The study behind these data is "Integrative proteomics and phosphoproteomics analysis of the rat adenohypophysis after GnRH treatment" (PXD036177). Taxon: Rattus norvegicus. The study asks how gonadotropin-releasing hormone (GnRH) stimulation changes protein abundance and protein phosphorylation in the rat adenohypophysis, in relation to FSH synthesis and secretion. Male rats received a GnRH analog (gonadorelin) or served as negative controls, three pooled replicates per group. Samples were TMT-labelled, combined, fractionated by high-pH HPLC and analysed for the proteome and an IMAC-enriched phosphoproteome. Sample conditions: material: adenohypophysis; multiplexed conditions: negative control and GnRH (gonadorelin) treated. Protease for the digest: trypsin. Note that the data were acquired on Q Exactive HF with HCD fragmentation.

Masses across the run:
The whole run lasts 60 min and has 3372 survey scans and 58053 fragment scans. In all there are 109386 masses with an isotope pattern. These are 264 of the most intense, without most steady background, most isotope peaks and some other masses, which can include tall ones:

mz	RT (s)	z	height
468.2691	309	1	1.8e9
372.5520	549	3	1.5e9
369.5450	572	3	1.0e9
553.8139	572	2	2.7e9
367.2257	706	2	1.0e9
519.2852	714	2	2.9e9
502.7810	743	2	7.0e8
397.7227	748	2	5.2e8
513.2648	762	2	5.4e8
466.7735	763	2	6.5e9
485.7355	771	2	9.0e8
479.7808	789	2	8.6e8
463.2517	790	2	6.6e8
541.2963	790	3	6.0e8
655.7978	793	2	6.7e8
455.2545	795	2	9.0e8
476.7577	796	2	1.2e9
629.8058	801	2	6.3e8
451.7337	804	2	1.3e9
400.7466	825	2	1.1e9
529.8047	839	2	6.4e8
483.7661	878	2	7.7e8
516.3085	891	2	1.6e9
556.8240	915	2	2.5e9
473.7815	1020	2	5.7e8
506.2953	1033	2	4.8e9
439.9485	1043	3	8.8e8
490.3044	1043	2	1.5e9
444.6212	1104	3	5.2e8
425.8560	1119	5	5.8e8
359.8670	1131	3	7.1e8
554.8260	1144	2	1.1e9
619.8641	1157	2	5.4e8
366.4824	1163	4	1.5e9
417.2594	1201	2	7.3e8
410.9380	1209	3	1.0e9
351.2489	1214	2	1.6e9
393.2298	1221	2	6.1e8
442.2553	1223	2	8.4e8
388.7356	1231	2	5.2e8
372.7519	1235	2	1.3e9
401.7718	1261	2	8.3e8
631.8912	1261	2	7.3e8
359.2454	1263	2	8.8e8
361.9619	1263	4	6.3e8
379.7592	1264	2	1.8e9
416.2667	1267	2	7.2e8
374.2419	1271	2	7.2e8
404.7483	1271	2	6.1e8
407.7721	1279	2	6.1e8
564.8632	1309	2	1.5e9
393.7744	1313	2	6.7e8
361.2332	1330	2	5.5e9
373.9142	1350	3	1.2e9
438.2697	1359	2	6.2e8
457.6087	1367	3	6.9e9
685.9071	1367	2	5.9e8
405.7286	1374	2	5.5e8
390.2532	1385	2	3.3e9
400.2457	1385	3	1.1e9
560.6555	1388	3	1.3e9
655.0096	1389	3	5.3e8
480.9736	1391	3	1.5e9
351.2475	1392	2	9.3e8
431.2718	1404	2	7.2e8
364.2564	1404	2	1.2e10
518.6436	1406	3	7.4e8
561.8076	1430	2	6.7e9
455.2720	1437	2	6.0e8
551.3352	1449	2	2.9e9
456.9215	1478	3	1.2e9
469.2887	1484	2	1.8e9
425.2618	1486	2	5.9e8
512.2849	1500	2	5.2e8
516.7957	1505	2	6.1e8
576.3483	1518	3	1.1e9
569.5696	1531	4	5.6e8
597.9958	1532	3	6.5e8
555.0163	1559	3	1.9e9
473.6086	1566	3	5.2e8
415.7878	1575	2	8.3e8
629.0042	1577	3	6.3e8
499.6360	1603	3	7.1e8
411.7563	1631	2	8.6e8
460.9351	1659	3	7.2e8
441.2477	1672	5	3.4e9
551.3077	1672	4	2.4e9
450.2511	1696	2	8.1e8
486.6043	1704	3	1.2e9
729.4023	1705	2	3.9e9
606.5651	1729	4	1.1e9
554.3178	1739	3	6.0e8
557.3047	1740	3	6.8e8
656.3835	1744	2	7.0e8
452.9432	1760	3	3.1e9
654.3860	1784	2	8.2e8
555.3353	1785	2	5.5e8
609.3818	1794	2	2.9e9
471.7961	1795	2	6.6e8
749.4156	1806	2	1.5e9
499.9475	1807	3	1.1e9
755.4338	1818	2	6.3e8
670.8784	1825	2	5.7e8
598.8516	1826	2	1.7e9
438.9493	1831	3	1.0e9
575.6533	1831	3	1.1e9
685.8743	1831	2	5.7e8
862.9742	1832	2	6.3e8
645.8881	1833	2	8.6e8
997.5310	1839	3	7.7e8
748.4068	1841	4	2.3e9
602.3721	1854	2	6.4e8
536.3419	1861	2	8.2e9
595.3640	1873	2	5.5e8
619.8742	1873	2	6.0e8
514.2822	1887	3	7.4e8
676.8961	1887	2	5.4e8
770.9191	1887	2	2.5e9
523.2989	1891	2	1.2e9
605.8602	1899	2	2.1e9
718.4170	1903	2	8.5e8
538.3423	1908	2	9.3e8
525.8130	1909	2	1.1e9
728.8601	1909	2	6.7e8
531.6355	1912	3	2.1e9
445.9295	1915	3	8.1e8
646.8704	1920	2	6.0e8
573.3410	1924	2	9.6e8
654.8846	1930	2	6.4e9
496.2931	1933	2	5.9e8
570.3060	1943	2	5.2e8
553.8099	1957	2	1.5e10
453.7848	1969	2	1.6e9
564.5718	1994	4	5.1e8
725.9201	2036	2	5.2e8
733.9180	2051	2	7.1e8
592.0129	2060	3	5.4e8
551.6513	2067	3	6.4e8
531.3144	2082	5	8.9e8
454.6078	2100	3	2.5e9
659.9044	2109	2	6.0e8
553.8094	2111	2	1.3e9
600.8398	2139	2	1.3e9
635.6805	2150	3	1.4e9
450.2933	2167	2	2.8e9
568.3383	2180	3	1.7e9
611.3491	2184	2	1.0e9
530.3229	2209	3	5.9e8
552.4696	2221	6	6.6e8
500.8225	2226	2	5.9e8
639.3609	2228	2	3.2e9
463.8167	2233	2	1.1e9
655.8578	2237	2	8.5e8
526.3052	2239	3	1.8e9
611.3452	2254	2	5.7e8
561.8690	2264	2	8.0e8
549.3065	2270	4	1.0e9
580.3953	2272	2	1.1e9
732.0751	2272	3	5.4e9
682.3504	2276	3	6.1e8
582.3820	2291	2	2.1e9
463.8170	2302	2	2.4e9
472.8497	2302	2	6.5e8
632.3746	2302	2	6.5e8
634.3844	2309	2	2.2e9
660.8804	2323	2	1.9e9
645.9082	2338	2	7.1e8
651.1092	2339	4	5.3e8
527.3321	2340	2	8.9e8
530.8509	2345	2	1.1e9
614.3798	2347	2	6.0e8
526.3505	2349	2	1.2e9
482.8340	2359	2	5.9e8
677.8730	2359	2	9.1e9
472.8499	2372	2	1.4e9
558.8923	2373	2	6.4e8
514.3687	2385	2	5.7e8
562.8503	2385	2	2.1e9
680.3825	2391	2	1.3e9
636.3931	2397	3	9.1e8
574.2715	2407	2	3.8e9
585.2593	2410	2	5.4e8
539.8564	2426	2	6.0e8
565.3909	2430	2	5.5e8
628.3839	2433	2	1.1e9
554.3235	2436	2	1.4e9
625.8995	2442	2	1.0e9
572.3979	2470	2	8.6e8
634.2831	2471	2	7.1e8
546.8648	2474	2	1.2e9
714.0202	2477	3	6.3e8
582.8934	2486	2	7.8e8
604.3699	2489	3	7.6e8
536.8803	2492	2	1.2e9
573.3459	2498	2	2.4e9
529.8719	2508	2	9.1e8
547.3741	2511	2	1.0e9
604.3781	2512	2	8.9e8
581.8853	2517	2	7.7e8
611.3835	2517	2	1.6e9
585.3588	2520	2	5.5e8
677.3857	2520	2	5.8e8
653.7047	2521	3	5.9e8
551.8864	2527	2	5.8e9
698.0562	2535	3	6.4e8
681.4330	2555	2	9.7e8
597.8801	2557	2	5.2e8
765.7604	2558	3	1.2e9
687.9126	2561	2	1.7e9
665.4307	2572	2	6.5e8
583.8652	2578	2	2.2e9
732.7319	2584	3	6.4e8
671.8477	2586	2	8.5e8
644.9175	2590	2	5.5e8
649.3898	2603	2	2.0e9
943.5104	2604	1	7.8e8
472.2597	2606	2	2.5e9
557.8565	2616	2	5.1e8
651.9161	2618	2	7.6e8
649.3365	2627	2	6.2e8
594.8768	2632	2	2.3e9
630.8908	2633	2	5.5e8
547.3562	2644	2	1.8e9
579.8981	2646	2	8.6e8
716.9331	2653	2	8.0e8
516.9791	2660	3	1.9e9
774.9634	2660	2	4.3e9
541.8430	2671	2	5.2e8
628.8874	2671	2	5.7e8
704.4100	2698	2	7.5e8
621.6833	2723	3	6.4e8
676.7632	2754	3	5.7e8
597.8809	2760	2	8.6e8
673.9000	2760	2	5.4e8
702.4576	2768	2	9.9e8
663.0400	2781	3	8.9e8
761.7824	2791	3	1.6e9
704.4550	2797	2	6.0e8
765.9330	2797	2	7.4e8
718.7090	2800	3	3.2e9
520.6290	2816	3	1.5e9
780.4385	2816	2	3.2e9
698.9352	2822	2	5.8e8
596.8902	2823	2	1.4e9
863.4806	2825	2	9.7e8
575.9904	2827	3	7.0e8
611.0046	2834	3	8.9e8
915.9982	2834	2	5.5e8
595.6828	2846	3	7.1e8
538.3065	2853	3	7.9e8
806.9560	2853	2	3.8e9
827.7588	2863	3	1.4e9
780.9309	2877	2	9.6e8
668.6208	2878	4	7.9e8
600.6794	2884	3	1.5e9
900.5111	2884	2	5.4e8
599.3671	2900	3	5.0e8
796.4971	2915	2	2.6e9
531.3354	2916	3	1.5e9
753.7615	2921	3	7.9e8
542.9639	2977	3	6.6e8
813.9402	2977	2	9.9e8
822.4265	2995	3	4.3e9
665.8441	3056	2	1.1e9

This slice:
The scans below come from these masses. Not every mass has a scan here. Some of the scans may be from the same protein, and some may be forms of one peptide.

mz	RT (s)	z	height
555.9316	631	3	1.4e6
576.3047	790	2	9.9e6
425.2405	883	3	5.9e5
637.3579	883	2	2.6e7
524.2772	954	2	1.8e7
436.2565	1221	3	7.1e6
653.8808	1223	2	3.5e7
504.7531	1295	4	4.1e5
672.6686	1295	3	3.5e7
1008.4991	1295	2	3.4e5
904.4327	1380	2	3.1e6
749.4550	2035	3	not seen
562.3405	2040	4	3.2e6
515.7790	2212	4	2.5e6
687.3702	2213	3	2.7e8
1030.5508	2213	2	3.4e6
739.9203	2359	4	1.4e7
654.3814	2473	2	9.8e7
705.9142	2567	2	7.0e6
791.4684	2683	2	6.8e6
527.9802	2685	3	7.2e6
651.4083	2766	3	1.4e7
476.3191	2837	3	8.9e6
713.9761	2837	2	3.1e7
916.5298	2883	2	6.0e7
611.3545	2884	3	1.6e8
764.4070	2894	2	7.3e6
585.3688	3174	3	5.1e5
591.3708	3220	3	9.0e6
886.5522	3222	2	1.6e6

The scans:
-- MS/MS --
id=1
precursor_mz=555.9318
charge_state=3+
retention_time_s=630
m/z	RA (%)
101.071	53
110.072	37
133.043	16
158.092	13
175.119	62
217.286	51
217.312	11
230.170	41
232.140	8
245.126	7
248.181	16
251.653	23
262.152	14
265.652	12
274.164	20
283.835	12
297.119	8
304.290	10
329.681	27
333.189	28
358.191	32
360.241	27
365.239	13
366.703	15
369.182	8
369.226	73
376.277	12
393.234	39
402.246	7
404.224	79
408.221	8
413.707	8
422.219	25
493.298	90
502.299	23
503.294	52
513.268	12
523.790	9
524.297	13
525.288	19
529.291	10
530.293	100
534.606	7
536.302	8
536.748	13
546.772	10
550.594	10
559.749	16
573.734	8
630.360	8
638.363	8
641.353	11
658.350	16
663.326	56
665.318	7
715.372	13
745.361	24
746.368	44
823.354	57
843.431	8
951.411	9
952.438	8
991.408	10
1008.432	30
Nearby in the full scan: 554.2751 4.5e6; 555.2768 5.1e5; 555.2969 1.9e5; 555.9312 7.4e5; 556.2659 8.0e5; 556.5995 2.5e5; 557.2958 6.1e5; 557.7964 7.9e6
Explained peaks:
175.119,y(1) +R
262.152,y(2) +S
333.189,y(3) +A
404.224,y(4) +A
503.294,y(5) +V
663.326,y(6) +C(cam)
823.354,y(7) +C(cam)
951.411,y(8) +Q
1008.432,y(9) +G
393.234,b(1) +(tmt)-Y
530.293,b(2) +H
265.652,b(2)²⁺
658.350,b(3) +Q
329.681,b(3)²⁺
715.372,b(4) +G
358.191,b(4)²⁺
843.431,b(5) +Q
422.219,b(5)²⁺
158.092,y(1)-NH3
245.126,y(2)-NH3
991.408,y(9)-NH3
559.749,y(10)-H2O²⁺
413.707,b(5)-NH3²⁺
573.734,b(7)-NH3²⁺
365.239,a(1)
502.299,a(2)
630.360,a(3)
101.071,imm Q
110.072,imm H
133.043,imm C(cam)
230.170,intact tag
Best candidate: (tmt)-YHQGQC(cam)C(cam)VAASR - 99%
Protein: Aldehyde dehydrogenase 1A1 (Aldh1a1, P51647)

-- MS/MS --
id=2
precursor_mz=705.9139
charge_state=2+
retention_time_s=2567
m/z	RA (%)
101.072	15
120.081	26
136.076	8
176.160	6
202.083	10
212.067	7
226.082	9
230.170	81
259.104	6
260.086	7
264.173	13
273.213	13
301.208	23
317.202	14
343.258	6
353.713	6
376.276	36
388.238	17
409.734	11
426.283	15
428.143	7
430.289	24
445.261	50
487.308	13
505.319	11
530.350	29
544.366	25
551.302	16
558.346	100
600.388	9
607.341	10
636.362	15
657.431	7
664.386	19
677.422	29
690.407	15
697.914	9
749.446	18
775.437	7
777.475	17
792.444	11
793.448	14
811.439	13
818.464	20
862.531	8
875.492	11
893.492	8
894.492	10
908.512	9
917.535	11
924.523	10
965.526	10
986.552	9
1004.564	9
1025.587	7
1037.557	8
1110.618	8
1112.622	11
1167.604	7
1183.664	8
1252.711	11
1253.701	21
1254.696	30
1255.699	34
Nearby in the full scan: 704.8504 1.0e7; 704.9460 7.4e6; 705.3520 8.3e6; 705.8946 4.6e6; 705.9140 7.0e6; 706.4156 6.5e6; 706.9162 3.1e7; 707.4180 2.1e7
Explained peaks:
376.276,y(1) +K(tmt)
607.341,y(3) +AC(cam)
811.439,y(5) +GF
924.523,y(6) +L
1110.618,y(8) +SV
301.208,b(1) +(tmt)-A
388.238,b(2) +S
487.308,b(3) +V
600.388,b(4) +L
273.213,a(1)
120.081,imm F
230.170,intact tag
Best candidate: (tmt)-ASVLGFAC(cam)K(tmt) - 99%
Protein: Glutamyl aminopeptidase (Enpep, P50123)

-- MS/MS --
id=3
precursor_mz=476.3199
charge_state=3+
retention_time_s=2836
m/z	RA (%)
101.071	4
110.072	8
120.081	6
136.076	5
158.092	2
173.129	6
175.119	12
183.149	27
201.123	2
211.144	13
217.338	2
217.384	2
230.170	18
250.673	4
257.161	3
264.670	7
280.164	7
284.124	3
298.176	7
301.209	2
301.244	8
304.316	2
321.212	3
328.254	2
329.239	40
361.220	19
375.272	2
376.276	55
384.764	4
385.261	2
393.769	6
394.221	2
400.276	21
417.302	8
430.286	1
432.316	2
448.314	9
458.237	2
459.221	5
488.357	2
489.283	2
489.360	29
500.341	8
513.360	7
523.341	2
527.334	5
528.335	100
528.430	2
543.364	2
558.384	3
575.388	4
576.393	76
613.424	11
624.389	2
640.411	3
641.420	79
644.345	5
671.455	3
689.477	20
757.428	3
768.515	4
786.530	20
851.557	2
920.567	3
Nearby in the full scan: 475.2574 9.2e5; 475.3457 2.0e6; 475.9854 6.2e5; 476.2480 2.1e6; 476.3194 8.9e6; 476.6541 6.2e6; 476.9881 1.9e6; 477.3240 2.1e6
Explained peaks:
376.276,y(1) +K(tmt)
489.360,y(2) +L
576.393,y(3) +S
689.477,y(4) +L
786.530,y(5) +P
393.769,y(5)²⁺
329.239,b(1) +(tmt)-V
400.276,b(2) +A
528.335,b(3) +Q
641.420,b(4) +L
851.557,b(6) +PL
558.384,y(3)-H2O
768.515,y(5)-H2O
384.764,y(5)-H2O²⁺
624.389,b(4)-NH3
301.244,a(1)
500.341,a(3)
613.424,a(4)
173.129,LS-CO internal
183.149,LP-CO internal
201.123,LS internal
211.144,LP internal
280.164,PLS-H2O internal
298.176,PLS internal
101.071,imm Q
230.170,intact tag
Best candidate: (tmt)-VAQLPLSLK(tmt) - 99%
Protein: Neuronal pentraxin receptor (Nptxr, O35764)

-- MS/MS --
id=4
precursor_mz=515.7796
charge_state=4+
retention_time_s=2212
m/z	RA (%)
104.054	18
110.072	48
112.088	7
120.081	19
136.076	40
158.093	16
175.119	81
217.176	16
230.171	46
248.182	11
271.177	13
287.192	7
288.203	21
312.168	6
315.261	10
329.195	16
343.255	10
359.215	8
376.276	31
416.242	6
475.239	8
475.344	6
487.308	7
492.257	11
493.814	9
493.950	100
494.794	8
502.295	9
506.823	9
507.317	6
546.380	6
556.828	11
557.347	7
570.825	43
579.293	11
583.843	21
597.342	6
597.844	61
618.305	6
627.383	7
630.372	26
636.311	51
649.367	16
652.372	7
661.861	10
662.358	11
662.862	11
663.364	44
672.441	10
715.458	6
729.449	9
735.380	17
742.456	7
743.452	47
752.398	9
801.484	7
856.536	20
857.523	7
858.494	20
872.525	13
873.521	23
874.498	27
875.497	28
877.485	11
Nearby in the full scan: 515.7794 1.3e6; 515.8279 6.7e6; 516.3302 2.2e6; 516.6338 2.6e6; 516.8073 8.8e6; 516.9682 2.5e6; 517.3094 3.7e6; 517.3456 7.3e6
Explained peaks:
175.119,y(1) +R
329.195,y(3) +GP
492.257,y(4) +Y
579.293,y(5) +S
636.311,y(6) +G
735.380,y(7) +V
343.255,b(1) +(tmt)-I
597.844,b(6)²⁺
663.364,b(7)²⁺ +M
158.093,y(1)-NH3
312.168,y(3)-NH3
618.305,y(6)-H2O
315.261,a(1)
104.054,imm M
112.088,imm R-NH3
136.076,imm Y
230.171,intact tag
Best candidate: (tmt)-IDK(tmt)TDYMVGSYGPR - 99%
Protein: Rho GDP-dissociation inhibitor 1 (Arhgdia, Q5XI73)

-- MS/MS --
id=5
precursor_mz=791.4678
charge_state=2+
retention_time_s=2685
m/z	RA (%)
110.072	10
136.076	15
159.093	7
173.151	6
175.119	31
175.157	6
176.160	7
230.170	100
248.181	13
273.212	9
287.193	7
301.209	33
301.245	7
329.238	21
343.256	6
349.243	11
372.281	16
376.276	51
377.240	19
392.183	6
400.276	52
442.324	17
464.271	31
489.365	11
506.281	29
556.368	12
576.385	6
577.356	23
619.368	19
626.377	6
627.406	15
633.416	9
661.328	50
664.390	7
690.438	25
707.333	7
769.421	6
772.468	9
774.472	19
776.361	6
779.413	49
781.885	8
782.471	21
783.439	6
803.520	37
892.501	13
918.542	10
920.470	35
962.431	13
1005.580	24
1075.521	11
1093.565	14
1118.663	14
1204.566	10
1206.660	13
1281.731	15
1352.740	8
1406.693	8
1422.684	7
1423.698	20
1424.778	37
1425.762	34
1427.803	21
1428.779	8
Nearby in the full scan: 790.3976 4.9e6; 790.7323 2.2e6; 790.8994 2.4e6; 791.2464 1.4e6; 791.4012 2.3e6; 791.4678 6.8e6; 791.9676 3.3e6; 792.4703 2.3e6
Explained peaks:
376.276,y(1) +K(tmt)
489.365,y(2) +I
576.385,y(3) +S
633.416,y(4) +G
690.438,y(5) +G
803.520,y(6) +L
918.542,y(7) +D
1005.580,y(8) +S
1118.663,y(9) +L
1281.731,y(10) +Y
301.209,b(1) +(tmt)-A
464.271,b(2) +Y
577.356,b(3) +L
664.390,b(4) +S
779.413,b(5) +D
892.501,b(6) +L
1093.565,b(9) +GGS
1206.660,b(10) +I
273.212,a(1)
782.471,p-H2O²⁺
136.076,imm Y
230.170,intact tag
Best candidate: (tmt)-AYLSDLGGSIK(tmt) - 99%
Protein: Aldehyde dehydrogenase 1A1 (Aldh1a1, P51647)

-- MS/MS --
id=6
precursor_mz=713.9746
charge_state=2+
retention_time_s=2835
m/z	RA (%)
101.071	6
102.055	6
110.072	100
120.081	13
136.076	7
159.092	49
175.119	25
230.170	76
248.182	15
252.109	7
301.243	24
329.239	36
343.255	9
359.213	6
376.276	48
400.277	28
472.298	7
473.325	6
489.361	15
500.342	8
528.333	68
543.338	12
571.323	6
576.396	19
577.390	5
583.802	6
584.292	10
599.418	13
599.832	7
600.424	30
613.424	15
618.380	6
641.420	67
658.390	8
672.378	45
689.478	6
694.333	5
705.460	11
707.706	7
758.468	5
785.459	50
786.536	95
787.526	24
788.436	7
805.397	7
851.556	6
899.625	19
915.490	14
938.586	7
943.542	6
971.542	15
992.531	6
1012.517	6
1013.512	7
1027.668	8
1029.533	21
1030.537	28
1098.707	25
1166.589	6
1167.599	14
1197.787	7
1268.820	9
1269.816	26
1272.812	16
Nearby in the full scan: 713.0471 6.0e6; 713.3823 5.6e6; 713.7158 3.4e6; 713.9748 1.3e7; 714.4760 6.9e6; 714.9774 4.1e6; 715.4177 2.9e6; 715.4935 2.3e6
Same neutral mass as scan 3, in a different charge state and at about the same time. Shared peaks include scan 3's b(3), b(4), b(6), y(1), y(2), y(3), y(4) and y(5).
Explained peaks:
376.276,y(1) +K(tmt)
489.361,y(2) +L
576.396,y(3) +S
689.478,y(4) +L
786.536,y(5) +P
899.625,y(6) +L
1027.668,y(7) +Q
1098.707,y(8) +A
329.239,b(1) +(tmt)-V
400.277,b(2) +A
528.333,b(3) +Q
641.420,b(4) +L
851.556,b(6) +PL
938.586,b(7) +S
301.243,a(1)
500.342,a(3)
613.424,a(4)
705.460,p-NH3²⁺
101.071,imm Q
230.170,intact tag
Best candidate: (tmt)-VAQLPLSLK(tmt) - 99%
Protein: Neuronal pentraxin receptor (Nptxr, O35764)

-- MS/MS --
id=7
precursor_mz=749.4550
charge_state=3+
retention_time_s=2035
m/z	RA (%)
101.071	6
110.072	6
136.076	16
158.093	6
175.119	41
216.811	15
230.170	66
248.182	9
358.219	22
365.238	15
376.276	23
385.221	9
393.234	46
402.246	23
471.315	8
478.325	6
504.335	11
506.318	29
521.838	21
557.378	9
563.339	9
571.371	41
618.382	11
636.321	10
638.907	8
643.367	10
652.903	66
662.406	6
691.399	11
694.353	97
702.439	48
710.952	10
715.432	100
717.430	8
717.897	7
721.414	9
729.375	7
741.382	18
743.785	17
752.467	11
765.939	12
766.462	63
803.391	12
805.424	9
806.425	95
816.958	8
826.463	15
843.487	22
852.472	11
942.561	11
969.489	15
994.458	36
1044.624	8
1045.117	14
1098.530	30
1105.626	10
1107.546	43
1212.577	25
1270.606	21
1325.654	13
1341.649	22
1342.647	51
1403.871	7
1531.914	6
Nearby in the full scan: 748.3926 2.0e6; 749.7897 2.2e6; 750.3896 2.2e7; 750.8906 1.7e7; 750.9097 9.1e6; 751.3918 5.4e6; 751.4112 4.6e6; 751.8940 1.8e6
Explained peaks:
376.276,y(1) +K(tmt)
504.335,y(2) +Q
618.382,y(3) +N
715.432,y(4) +P
358.219,y(4)²⁺
843.487,y(5) +Q
942.561,y(6) +V
1105.626,y(7) +Y
471.315,b(5)²⁺
521.838,b(6)²⁺ +T
571.371,b(7)²⁺ +V
652.903,b(8)²⁺ +Y
1403.871,b(9) +V
702.439,b(9)²⁺
1531.914,b(10) +Q
766.462,b(10)²⁺
826.463,y(5)-NH3
743.785,p-NH3³⁺
101.071,imm Q
136.076,imm Y
230.170,intact tag
Best candidate: (tmt)-SGK(tmt)PLTVYVQPNQK(tmt) - 99%
Protein: Glutamyl aminopeptidase (Enpep, P50123)

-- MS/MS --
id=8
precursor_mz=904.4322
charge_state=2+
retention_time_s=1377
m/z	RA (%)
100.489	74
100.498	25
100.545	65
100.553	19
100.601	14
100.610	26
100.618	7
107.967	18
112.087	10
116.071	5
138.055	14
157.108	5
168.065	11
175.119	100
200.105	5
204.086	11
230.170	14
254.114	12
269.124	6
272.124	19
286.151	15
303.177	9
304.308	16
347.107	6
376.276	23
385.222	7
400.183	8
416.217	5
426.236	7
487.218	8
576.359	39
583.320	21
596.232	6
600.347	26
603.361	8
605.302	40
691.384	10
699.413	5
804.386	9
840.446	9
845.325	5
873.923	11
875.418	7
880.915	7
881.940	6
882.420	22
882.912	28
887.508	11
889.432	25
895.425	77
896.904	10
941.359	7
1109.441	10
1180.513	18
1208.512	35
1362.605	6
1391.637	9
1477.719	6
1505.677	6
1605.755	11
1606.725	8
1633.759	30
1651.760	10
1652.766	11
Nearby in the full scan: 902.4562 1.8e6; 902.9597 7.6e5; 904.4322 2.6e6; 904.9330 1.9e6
Explained peaks: -
Best candidate: unidentified

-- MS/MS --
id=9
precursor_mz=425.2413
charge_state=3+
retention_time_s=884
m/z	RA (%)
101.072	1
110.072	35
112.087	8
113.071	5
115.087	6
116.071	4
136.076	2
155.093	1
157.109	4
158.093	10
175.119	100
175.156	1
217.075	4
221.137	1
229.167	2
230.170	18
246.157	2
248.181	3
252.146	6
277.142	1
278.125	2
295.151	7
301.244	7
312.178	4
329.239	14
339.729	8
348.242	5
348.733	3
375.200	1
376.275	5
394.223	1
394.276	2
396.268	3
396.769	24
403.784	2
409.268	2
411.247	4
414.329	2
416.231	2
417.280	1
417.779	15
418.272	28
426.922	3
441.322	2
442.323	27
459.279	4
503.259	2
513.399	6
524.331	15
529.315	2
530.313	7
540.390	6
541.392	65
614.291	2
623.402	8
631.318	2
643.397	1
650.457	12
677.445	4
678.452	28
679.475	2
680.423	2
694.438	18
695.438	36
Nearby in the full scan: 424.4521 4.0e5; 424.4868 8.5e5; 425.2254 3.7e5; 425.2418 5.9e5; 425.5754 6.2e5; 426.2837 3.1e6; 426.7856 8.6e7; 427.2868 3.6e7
Explained peaks:
175.119,y(1) +R
246.157,y(2) +A
375.200,y(3) +E
503.259,y(4) +Q
631.318,y(5) +Q
459.279,b(2) +(tmt)-QT
530.313,b(3) +A
643.397,b(4) +L
157.109,y(1)-H2O
158.093,y(1)-NH3
614.291,y(5)-NH3
101.072,imm Q
112.087,imm R-NH3
230.170,intact tag
Best candidate: (tmt)-QTALQQEAR - 99%
Protein: Neuronal pentraxin receptor (Nptxr, O35764)

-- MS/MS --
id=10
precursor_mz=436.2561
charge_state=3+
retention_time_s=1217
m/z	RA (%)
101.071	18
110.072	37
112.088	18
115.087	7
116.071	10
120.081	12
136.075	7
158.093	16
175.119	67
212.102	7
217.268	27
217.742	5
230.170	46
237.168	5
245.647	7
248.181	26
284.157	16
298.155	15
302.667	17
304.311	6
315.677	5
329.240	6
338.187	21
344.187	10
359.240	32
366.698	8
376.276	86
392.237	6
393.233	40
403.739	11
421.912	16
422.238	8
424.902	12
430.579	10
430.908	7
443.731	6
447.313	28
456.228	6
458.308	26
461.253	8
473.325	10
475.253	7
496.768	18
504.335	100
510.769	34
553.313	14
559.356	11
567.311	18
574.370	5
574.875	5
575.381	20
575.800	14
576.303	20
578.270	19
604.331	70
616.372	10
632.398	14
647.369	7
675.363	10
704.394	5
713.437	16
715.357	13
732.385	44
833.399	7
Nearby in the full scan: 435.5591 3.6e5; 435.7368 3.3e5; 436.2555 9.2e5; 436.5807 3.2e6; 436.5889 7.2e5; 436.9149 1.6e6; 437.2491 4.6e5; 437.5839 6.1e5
Explained peaks:
376.276,y(1) +K(tmt)
447.313,y(2) +A
504.335,y(3) +G
632.398,y(5) +GA
393.233,b(1) +(tmt)-Y
604.331,b(3) +PN
675.363,b(4) +A
732.385,b(5) +G
715.357,b(5)-NH3
647.369,a(4)
704.394,a(5)
430.579,p-NH3³⁺
136.075,imm Y
230.170,intact tag
Best candidate: (tmt)-YPNAGAGAK(tmt) - 99%
Protein: Glutamyl aminopeptidase (Enpep, P50123)

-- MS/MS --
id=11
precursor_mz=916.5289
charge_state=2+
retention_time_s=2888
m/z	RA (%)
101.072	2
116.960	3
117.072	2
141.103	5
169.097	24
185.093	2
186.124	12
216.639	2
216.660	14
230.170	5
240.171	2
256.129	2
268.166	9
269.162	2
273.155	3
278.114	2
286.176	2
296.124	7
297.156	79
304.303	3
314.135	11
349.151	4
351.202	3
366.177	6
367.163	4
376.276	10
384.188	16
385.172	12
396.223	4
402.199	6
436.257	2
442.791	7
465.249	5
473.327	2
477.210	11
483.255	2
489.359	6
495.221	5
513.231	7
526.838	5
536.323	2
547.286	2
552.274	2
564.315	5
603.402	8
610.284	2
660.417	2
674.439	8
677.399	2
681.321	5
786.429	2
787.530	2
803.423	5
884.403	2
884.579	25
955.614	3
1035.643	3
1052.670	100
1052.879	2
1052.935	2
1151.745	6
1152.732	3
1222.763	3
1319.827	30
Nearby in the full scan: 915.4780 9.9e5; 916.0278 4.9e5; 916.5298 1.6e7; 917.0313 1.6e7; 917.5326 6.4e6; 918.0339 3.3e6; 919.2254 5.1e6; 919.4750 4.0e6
Explained peaks:
376.276,y(1) +K(tmt)
489.359,y(2) +L
603.402,y(3) +N
674.439,y(4) +A
787.530,y(5) +L
884.579,y(6) +P
955.614,y(7) +A
1052.670,y(8) +P
526.838,y(8)²⁺
1151.745,y(9) +V
1222.763,y(10) +A
1319.827,y(11) +P
660.417,y(11)²⁺
314.135,b(3) +(ac)-SSP
385.172,b(4) +A
513.231,b(5) +Q
610.284,b(6) +P
681.321,b(7) +A
1035.643,y(8)-NH3
296.124,b(3)-H2O
367.163,b(4)-H2O
495.221,b(5)-H2O
141.103,PA-CO internal
169.097,PA internal
185.093,SP internal
256.129,SPA internal
268.166,PAV internal
297.156,PAQ internal
384.188,SPAQ internal
396.223,QPAV internal
436.257,PAVPA internal
465.249,PAQPA internal
564.315,PAQPAV internal
101.072,imm Q
230.170,intact tag
Best candidate: (ac)-SSPAQPAVPAPLANLK(tmt) - 99%
Protein: Aldehyde dehydrogenase 1A1 (Aldh1a1, P51647) (or a close relative)

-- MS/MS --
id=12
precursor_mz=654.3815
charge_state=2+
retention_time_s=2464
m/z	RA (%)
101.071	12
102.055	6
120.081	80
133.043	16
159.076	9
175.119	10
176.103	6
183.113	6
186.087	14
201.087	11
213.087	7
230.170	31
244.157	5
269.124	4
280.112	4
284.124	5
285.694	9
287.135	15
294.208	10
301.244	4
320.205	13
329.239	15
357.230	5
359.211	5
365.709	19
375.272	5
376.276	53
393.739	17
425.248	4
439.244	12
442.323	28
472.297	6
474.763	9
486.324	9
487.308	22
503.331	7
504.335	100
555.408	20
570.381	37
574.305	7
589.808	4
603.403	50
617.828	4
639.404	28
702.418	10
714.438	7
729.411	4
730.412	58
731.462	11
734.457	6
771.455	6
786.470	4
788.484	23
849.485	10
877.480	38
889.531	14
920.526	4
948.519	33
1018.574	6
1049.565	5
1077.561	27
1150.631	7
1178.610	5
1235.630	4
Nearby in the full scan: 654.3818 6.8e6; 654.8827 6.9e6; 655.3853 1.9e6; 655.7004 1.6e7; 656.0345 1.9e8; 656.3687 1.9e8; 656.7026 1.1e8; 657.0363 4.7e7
Explained peaks:
175.119,y(1) +R
734.457,y(6)
849.485,y(7) +D
425.248,y(7)²⁺
574.305,b(3) +(tmt)-TQD
101.071,imm Q
120.081,imm F
230.170,intact tag
Best candidate: (tmt)-TQDVFTVIR - 90%
Protein: Glutamyl aminopeptidase (Enpep, P50123)

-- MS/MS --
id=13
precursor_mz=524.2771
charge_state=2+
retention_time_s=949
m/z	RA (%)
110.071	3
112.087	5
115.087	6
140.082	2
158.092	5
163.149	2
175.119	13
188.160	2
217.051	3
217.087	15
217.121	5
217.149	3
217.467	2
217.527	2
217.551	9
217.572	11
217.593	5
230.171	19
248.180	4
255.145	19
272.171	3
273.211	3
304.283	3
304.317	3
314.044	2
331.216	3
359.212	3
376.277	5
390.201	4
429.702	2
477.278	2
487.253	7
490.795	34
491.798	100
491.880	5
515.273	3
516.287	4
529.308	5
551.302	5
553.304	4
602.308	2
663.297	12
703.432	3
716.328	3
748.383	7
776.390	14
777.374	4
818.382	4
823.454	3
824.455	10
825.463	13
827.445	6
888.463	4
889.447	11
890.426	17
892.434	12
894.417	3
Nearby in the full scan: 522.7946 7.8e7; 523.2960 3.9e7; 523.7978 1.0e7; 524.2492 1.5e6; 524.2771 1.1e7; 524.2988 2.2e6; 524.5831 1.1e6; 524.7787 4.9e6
Explained peaks:
175.119,y(1) +R
272.171,y(2) +P
529.308,y(5) +SGL
390.201,b(1) +(tmt)-C(cam)
663.297,b(4) +ESG
158.092,y(1)-NH3
255.145,y(2)-NH3
515.273,p-H2O²⁺
112.087,imm R-NH3
230.171,intact tag
Best candidate: (tmt)-C(cam)ESGLPR - 98%
Protein: Neuronal pentraxin receptor (Nptxr, O35764)

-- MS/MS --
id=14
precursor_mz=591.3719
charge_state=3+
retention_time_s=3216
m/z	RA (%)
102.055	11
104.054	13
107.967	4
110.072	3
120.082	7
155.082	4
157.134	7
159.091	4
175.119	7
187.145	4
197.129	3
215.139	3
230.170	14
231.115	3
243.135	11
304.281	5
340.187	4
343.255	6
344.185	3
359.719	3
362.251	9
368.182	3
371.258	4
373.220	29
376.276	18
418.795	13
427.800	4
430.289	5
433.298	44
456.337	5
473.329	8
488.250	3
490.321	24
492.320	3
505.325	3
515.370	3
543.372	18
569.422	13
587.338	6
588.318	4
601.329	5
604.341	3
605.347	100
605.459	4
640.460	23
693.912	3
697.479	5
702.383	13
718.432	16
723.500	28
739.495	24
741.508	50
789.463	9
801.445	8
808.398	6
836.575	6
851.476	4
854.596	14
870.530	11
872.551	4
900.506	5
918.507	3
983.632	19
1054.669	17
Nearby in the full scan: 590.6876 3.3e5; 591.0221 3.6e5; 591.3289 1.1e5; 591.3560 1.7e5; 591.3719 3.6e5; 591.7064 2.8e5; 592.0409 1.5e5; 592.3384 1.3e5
Explained peaks:
376.276,y(1) +K(tmt)
433.298,y(2) +G
490.321,y(3) +G
605.347,y(4) +N(deam)
718.432,y(5) +I
359.719,y(5)²⁺
789.463,y(6) +A
918.507,y(7) +E
343.255,b(1) +(tmt)-L
456.337,b(2) +L
569.422,b(3) +L
640.460,b(4) +A
741.508,b(5) +T
854.596,b(6) +I
983.632,b(7) +E
1054.669,b(8) +A
587.338,y(4)-H2O
588.318,y(4)-NH3
900.506,y(7)-H2O
723.500,b(5)-H2O
836.575,b(6)-H2O
187.145,TI-CO internal
197.129,TI-H2O internal
215.139,TI internal
243.135,IE internal
344.185,TIE internal
102.055,imm E
230.170,intact tag
Best candidate: (tmt)-LLLATIEAIN(deam)GGK(tmt) - 99%
Protein: Aldehyde dehydrogenase 1A1 (Aldh1a1, P51647)

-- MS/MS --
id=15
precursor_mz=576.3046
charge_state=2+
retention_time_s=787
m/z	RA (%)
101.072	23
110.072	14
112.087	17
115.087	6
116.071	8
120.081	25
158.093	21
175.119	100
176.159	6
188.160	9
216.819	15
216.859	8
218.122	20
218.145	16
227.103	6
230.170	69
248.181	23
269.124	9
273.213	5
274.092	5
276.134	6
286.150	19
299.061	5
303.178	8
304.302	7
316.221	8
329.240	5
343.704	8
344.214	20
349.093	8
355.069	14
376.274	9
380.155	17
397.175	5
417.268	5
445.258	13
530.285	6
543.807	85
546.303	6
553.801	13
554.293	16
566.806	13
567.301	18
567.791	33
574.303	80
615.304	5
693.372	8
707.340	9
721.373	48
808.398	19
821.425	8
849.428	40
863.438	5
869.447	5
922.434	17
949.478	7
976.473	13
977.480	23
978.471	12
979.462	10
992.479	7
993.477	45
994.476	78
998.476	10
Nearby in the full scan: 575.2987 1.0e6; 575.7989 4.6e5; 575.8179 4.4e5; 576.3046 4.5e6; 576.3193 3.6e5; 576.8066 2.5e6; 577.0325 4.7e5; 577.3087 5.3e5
Explained peaks:
175.119,y(1) +R
303.178,y(2) +Q
707.340,y(5) +EFQ
808.398,y(6) +T
344.214,b(1) +(tmt)-N
445.258,b(2) +T
574.303,b(3) +E
721.373,b(4) +F
849.428,b(5) +Q
977.480,b(6) +Q
158.093,y(1)-NH3
286.150,y(2)-NH3
316.221,a(1)
417.268,a(2)
546.303,a(3)
567.301,p-H2O²⁺
567.791,p-NH3²⁺
276.134,FQ internal
101.072,imm Q
112.087,imm R-NH3
120.081,imm F
230.170,intact tag
Best candidate: (tmt)-NTEFQQR - 99%
Protein: R3H domain containing 2 (R3hdm2, A0A0G2K4E8)

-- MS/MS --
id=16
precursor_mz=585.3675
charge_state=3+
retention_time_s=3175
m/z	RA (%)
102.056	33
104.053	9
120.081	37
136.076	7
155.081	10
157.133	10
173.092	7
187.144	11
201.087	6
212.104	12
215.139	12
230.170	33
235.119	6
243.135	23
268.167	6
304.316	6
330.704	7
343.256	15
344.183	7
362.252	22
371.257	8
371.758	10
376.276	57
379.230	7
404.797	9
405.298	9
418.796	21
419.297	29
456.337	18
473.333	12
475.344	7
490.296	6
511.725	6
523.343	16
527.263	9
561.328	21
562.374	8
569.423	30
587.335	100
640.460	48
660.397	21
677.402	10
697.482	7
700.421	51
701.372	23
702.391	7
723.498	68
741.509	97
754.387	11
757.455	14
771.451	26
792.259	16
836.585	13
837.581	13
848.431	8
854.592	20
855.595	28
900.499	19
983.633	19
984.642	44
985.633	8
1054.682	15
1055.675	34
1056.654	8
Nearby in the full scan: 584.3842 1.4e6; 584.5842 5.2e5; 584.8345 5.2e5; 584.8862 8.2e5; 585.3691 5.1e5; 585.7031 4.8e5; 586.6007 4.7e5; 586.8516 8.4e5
Against scan 14, the neutral mass is about 18.01 Da lighter. Shared peaks include that scan's b(2), b(3), b(4), b(5), b(6), b(7), b(8) and y(1). Moved by the same mass: that scan's y(4) to 587.335, y(5) to 700.421, y(6) to 771.451, y(7) to 900.499.
Explained peaks:
376.276,y(1) +K(tmt)
587.335,y(4) +N(-nh3)GG
700.421,y(5) +I
771.451,y(6) +A
900.499,y(7) +E
343.256,b(1) +(tmt)-L
456.337,b(2) +L
569.423,b(3) +L
640.460,b(4) +A
741.509,b(5) +T
854.592,b(6) +I
983.633,b(7) +E
1054.682,b(8) +A
723.498,b(5)-H2O
836.585,b(6)-H2O
155.081,AT-H2O internal
173.092,AT internal
187.144,TI-CO internal
201.087,EA internal
215.139,TI internal
243.135,IE internal
344.183,TIE internal
102.056,imm E
230.170,intact tag
837.581,b(6)-H2O isotope
Best candidate: (tmt)-LLLATIEAIN(-nh3)GGK(tmt) - 70%
Protein: Aldehyde dehydrogenase 1A1 (Aldh1a1, P51647), if the peptide is right

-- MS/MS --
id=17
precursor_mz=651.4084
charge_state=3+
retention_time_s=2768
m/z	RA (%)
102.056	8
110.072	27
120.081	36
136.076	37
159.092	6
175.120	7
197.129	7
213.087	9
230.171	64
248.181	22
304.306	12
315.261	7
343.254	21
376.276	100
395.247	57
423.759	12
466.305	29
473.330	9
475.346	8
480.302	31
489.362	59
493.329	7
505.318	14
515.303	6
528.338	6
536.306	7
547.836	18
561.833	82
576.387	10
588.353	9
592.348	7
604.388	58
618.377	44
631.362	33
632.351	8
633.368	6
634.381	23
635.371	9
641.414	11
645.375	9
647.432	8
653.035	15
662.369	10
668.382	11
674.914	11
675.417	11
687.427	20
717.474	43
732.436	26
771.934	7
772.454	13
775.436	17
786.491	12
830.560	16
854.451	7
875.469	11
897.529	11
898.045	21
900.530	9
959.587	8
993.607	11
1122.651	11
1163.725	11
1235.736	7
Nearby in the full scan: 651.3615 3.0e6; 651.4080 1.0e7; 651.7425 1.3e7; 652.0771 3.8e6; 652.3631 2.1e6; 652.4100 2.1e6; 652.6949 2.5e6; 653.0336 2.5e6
Explained peaks:
376.276,y(1) +K(tmt)
489.362,y(2) +L
604.388,y(3) +N(deam)
717.474,y(4) +I
830.560,y(5) +I
993.607,y(6) +Y
1163.725,y(8) +GI
395.247,b(3)²⁺ +(tmt)-K(tmt)SD
423.759,b(4)²⁺ +G
959.587,b(5) +I
480.302,b(5)²⁺
1122.651,b(6) +Y
561.833,b(6)²⁺
1235.736,b(7) +I
618.377,b(7)²⁺
674.914,b(8)²⁺ +I
732.436,b(9)²⁺ +N(deam)
631.362,y(9)-NH3²⁺
772.454,b(3)-NH3
136.076,imm Y
230.171,intact tag
675.417,b(8)²⁺ isotope
Best candidate: (tmt)-K(tmt)SDGIYIIN(deam)LK(tmt) - 99%
Protein: Small ribosomal subunit protein uS2 (Rpsa, P38983)

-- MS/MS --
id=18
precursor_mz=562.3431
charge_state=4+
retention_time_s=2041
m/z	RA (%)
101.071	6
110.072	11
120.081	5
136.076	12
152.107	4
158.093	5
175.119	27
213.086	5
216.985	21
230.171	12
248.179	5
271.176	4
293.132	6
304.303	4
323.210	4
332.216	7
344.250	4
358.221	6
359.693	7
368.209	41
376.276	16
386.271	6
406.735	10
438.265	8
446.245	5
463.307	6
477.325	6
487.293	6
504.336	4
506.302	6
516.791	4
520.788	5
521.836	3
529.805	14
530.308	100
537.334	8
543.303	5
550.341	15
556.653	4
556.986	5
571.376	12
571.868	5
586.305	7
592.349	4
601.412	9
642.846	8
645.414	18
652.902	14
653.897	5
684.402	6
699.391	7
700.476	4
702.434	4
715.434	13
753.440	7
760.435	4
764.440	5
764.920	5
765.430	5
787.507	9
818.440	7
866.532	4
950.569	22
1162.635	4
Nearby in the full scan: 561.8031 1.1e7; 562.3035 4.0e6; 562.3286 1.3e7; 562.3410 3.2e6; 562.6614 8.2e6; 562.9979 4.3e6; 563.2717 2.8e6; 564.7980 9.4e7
The same neutral mass as scan 7, in a different charge state and at about the same time. Shared peaks include scan 7's b(6)²⁺, b(7)²⁺, b(8)²⁺, b(9)²⁺, y(1), y(2), y(4) and y(4)²⁺.
Explained peaks:
376.276,y(1) +K(tmt)
504.336,y(2) +Q
715.434,y(4) +PN
358.221,y(4)²⁺
521.836,b(6)²⁺
571.376,b(7)²⁺ +V
652.902,b(8)²⁺ +Y
702.434,b(9)²⁺ +V
101.071,imm Q
136.076,imm Y
230.171,intact tag
Best candidate: (tmt)-SGK(tmt)PLTVYVQPNQK(tmt) - 90%
Protein: Glutamyl aminopeptidase (Enpep, P50123)

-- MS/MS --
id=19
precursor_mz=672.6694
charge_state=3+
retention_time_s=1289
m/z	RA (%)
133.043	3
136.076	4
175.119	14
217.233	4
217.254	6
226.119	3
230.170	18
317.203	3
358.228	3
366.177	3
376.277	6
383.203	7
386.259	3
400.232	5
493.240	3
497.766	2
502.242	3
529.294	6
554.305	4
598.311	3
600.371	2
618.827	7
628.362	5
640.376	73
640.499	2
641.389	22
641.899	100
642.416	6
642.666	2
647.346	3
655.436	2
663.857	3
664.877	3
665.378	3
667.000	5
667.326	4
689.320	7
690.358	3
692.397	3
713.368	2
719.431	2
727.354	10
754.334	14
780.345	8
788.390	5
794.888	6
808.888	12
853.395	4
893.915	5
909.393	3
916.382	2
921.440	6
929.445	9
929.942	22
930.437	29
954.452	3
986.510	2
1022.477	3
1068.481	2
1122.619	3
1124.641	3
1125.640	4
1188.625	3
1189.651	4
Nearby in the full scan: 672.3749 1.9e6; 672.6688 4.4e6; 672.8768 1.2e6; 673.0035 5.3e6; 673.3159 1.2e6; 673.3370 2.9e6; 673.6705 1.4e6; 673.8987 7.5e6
Explained peaks:
175.119,y(1) +R
400.232,y(3) +PQ
780.345,y(6) +GC(cam)Y
909.393,y(7) +E
1022.477,y(8) +L
317.203,b(1) +(tmt)-S
497.766,b(4)²⁺ +C(cam)C(cam)K(tmt)
554.305,b(5)²⁺ +L
618.827,b(6)²⁺ +E
647.346,b(7)²⁺ +G
727.354,b(8)²⁺ +C(cam)
808.888,b(9)²⁺ +Y
921.440,b(11)²⁺ +PQ
383.203,y(3)-NH3
667.000,p-NH3³⁺
133.043,imm C(cam)
136.076,imm Y
230.170,intact tag
Best candidate: (tmt)-SC(cam)C(cam)K(tmt)LEGC(cam)YPQR - 99%
Protein: Tetraspanin (Tspan6, A0A8I6A7Q5)

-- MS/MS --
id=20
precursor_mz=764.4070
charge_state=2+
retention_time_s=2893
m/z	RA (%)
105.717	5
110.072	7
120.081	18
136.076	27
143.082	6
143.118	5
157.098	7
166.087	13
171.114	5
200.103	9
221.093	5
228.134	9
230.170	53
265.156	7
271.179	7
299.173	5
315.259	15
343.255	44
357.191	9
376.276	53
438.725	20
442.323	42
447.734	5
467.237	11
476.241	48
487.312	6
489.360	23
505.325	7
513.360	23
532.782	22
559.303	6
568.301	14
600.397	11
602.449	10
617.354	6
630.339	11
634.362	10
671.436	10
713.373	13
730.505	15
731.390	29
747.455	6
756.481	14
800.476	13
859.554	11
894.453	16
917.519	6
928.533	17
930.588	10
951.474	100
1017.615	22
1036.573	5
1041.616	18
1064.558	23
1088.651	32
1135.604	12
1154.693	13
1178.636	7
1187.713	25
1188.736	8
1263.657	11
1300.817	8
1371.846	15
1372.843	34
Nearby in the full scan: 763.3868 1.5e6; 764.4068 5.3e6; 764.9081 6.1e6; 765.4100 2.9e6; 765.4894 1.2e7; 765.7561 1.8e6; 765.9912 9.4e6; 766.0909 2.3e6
Explained peaks:
166.087,y(1) +F
265.156,y(2) +V
634.362,y(7)
630.339,b(4)
731.390,b(5) +T
894.453,b(6) +Y
951.474,b(7) +G
1064.558,b(8) +L
1135.604,b(9) +A
1263.657,b(11) +AG
713.373,b(5)-H2O
200.103,AAG internal
228.134,AGV internal
299.173,AAGV internal
120.081,imm F
136.076,imm Y
230.170,intact tag
Best candidate: (tmt)-ANNTTYGLAAGVF - 99%
Protein: Aldehyde dehydrogenase 1A1 (Aldh1a1, P51647)

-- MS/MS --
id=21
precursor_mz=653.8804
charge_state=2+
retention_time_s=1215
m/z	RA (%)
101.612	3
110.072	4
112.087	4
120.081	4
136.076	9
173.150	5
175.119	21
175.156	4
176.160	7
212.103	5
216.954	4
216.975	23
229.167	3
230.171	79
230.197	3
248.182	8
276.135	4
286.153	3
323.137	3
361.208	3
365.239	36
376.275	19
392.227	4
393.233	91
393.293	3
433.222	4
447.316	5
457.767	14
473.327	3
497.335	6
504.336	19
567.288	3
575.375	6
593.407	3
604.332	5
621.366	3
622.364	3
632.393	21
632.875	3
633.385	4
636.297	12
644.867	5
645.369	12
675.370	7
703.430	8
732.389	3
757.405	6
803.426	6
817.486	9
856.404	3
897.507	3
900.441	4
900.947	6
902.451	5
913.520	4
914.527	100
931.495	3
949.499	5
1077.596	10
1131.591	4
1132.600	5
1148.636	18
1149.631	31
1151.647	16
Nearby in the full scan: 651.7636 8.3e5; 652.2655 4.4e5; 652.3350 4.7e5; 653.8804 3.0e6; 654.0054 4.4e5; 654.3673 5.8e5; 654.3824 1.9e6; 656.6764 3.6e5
The same neutral mass as scan 10, in a different charge state and at about the same time. Shared peaks include scan 10's b(1), b(3), b(4), b(5), y(1), y(2), y(3) and y(5).
Explained peaks:
376.275,y(1) +K(tmt)
447.316,y(2) +A
504.336,y(3) +G
575.375,y(4) +A
632.393,y(5) +G
703.430,y(6) +A
817.486,y(7) +N
914.527,y(8) +P
457.767,y(8)²⁺
393.233,b(1) +(tmt)-Y
604.332,b(3) +PN
675.370,b(4) +A
732.389,b(5) +G
803.426,b(6) +A
931.495,b(8) +GA
897.507,y(8)-NH3
365.239,a(1)
644.867,p-H2O²⁺
645.369,p-NH3²⁺
212.103,PN internal
136.076,imm Y
230.171,intact tag
Best candidate: (tmt)-YPNAGAGAK(tmt) - 99%
Protein: Glutamyl aminopeptidase (Enpep, P50123)

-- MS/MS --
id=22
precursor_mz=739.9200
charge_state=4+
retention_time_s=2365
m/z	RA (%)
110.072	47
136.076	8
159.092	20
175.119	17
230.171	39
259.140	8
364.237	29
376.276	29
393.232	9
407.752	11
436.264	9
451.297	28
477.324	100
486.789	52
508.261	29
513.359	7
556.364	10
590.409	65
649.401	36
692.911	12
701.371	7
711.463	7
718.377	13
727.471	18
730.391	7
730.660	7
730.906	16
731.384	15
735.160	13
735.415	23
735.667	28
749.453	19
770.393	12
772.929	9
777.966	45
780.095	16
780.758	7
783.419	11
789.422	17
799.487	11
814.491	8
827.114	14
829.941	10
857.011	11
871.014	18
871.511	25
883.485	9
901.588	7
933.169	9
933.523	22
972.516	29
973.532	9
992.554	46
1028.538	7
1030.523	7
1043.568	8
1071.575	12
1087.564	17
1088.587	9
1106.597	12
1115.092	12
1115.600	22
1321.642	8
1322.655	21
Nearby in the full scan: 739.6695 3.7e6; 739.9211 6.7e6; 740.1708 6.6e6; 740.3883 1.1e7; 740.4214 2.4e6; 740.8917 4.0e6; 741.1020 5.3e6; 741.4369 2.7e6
Explained peaks:
376.276,y(1) +K(tmt)
477.324,y(2) +T
590.409,y(3) +I
727.471,y(4) +H
364.237,y(4)²⁺
814.491,y(5) +S
407.752,y(5)²⁺
871.511,y(6) +G
436.264,y(6)²⁺
486.789,y(7)²⁺ +T
701.371,y(10)²⁺ +WQD
829.941,y(13)²⁺ +SLG
901.588,b(4)
451.297,b(4)²⁺
556.364,b(6)²⁺ +PI
649.401,b(8)²⁺ +AD
692.911,b(9)²⁺ +S
749.453,b(10)²⁺ +L
777.966,b(11)²⁺ +G
871.014,b(12)²⁺ +W
992.554,b(14)²⁺ +QD
1071.575,b(16)²⁺ +TG
1115.092,b(17)²⁺ +S
789.422,b(18)³⁺ +H
827.114,b(19)³⁺ +I
1106.597,b(17)-NH3²⁺
735.160,p-H2O⁴⁺
735.415,p-NH3⁴⁺
110.072,imm H
159.092,imm W
230.171,intact tag
735.667,p-NH3⁴⁺ isotope
1115.600,b(17)²⁺ isotope
Best candidate: (tmt)-SQVK(tmt)PIADSLGWQDTGSHITK(tmt) isolated at M+1 - 99%
Protein: Glutamyl aminopeptidase (Enpep, P50123)

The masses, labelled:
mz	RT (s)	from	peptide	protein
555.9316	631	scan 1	(tmt)-YHQGQC(cam)C(cam)VAASR	Aldh1a1
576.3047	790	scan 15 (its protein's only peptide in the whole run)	(tmt)-NTEFQQR	R3hdm2 (rests on one peptide)
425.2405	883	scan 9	(tmt)-QTALQQEAR	Nptxr
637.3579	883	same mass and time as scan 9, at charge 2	(tmt)-QTALQQEAR	Nptxr
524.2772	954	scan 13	(tmt)-C(cam)ESGLPR	Nptxr
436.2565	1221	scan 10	(tmt)-YPNAGAGAK(tmt)	Enpep
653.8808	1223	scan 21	(tmt)-YPNAGAGAK(tmt)	Enpep
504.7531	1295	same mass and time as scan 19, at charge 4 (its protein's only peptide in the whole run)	(tmt)-SC(cam)C(cam)K(tmt)LEGC(cam)YPQR	Tspan6 (rests on one peptide)
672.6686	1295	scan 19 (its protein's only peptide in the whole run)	(tmt)-SC(cam)C(cam)K(tmt)LEGC(cam)YPQR	Tspan6 (rests on one peptide)
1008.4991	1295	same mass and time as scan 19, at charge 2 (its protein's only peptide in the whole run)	(tmt)-SC(cam)C(cam)K(tmt)LEGC(cam)YPQR	Tspan6 (rests on one peptide)
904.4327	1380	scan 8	not assigned	-
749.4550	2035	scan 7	(tmt)-SGK(tmt)PLTVYVQPNQK(tmt)	Enpep
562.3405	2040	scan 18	(tmt)-SGK(tmt)PLTVYVQPNQK(tmt)	Enpep
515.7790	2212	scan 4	(tmt)-IDK(tmt)TDYMVGSYGPR	Arhgdia
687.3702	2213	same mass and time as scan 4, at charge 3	(tmt)-IDK(tmt)TDYMVGSYGPR	Arhgdia
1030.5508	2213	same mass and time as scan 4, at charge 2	(tmt)-IDK(tmt)TDYMVGSYGPR	Arhgdia
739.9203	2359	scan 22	(tmt)-SQVK(tmt)PIADSLGWQDTGSHITK(tmt) isolated at M+1	Enpep
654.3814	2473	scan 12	(tmt)-TQDVFTVIR	Enpep
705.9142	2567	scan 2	(tmt)-ASVLGFAC(cam)K(tmt)	Enpep
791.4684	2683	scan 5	(tmt)-AYLSDLGGSIK(tmt)	Aldh1a1
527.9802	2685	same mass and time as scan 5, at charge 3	(tmt)-AYLSDLGGSIK(tmt)	Aldh1a1
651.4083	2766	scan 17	(tmt)-K(tmt)SDGIYIIN(deam)LK(tmt)	Rpsa
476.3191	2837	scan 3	(tmt)-VAQLPLSLK(tmt)	Nptxr
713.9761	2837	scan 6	(tmt)-VAQLPLSLK(tmt)	Nptxr
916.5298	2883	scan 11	(ac)-SSPAQPAVPAPLANLK(tmt)	Aldh1a1 (or a close relative)
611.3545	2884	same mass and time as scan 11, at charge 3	(ac)-SSPAQPAVPAPLANLK(tmt)	Aldh1a1 (or a close relative)
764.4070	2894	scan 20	(tmt)-ANNTTYGLAAGVF	Aldh1a1
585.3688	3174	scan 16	(tmt)-LLLATIEAIN(-nh3)GGK(tmt) (uncertain)	Aldh1a1, if the peptide is right
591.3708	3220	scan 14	(tmt)-LLLATIEAIN(deam)GGK(tmt)	Aldh1a1
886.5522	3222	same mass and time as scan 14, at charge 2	(tmt)-LLLATIEAIN(deam)GGK(tmt)	Aldh1a1

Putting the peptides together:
- Scans 1, 5, 11, 14 and 20: 5 peptides of Aldehyde dehydrogenase 1A1 (Aldh1a1, P51647). These scans cover residues 2-17, 101-113, 118-128, 297-308 and 421-433 of its 501 residues. 1 of the peptides could also come from a close relative. Scan 16 may belong here too.
- Scans 2, 7, 10, 12, 18, 21 and 22: 5 peptides of Glutamyl aminopeptidase (Enpep, P50123). These scans cover residues 295-308, 713-733, 737-745, 838-846 and 906-914 of its 945 residues.
- Scans 3, 6, 9 and 13: 3 peptides of Neuronal pentraxin receptor (Nptxr, O35764). These scans cover residues 130-138, 156-162 and 361-369 of its 494 residues.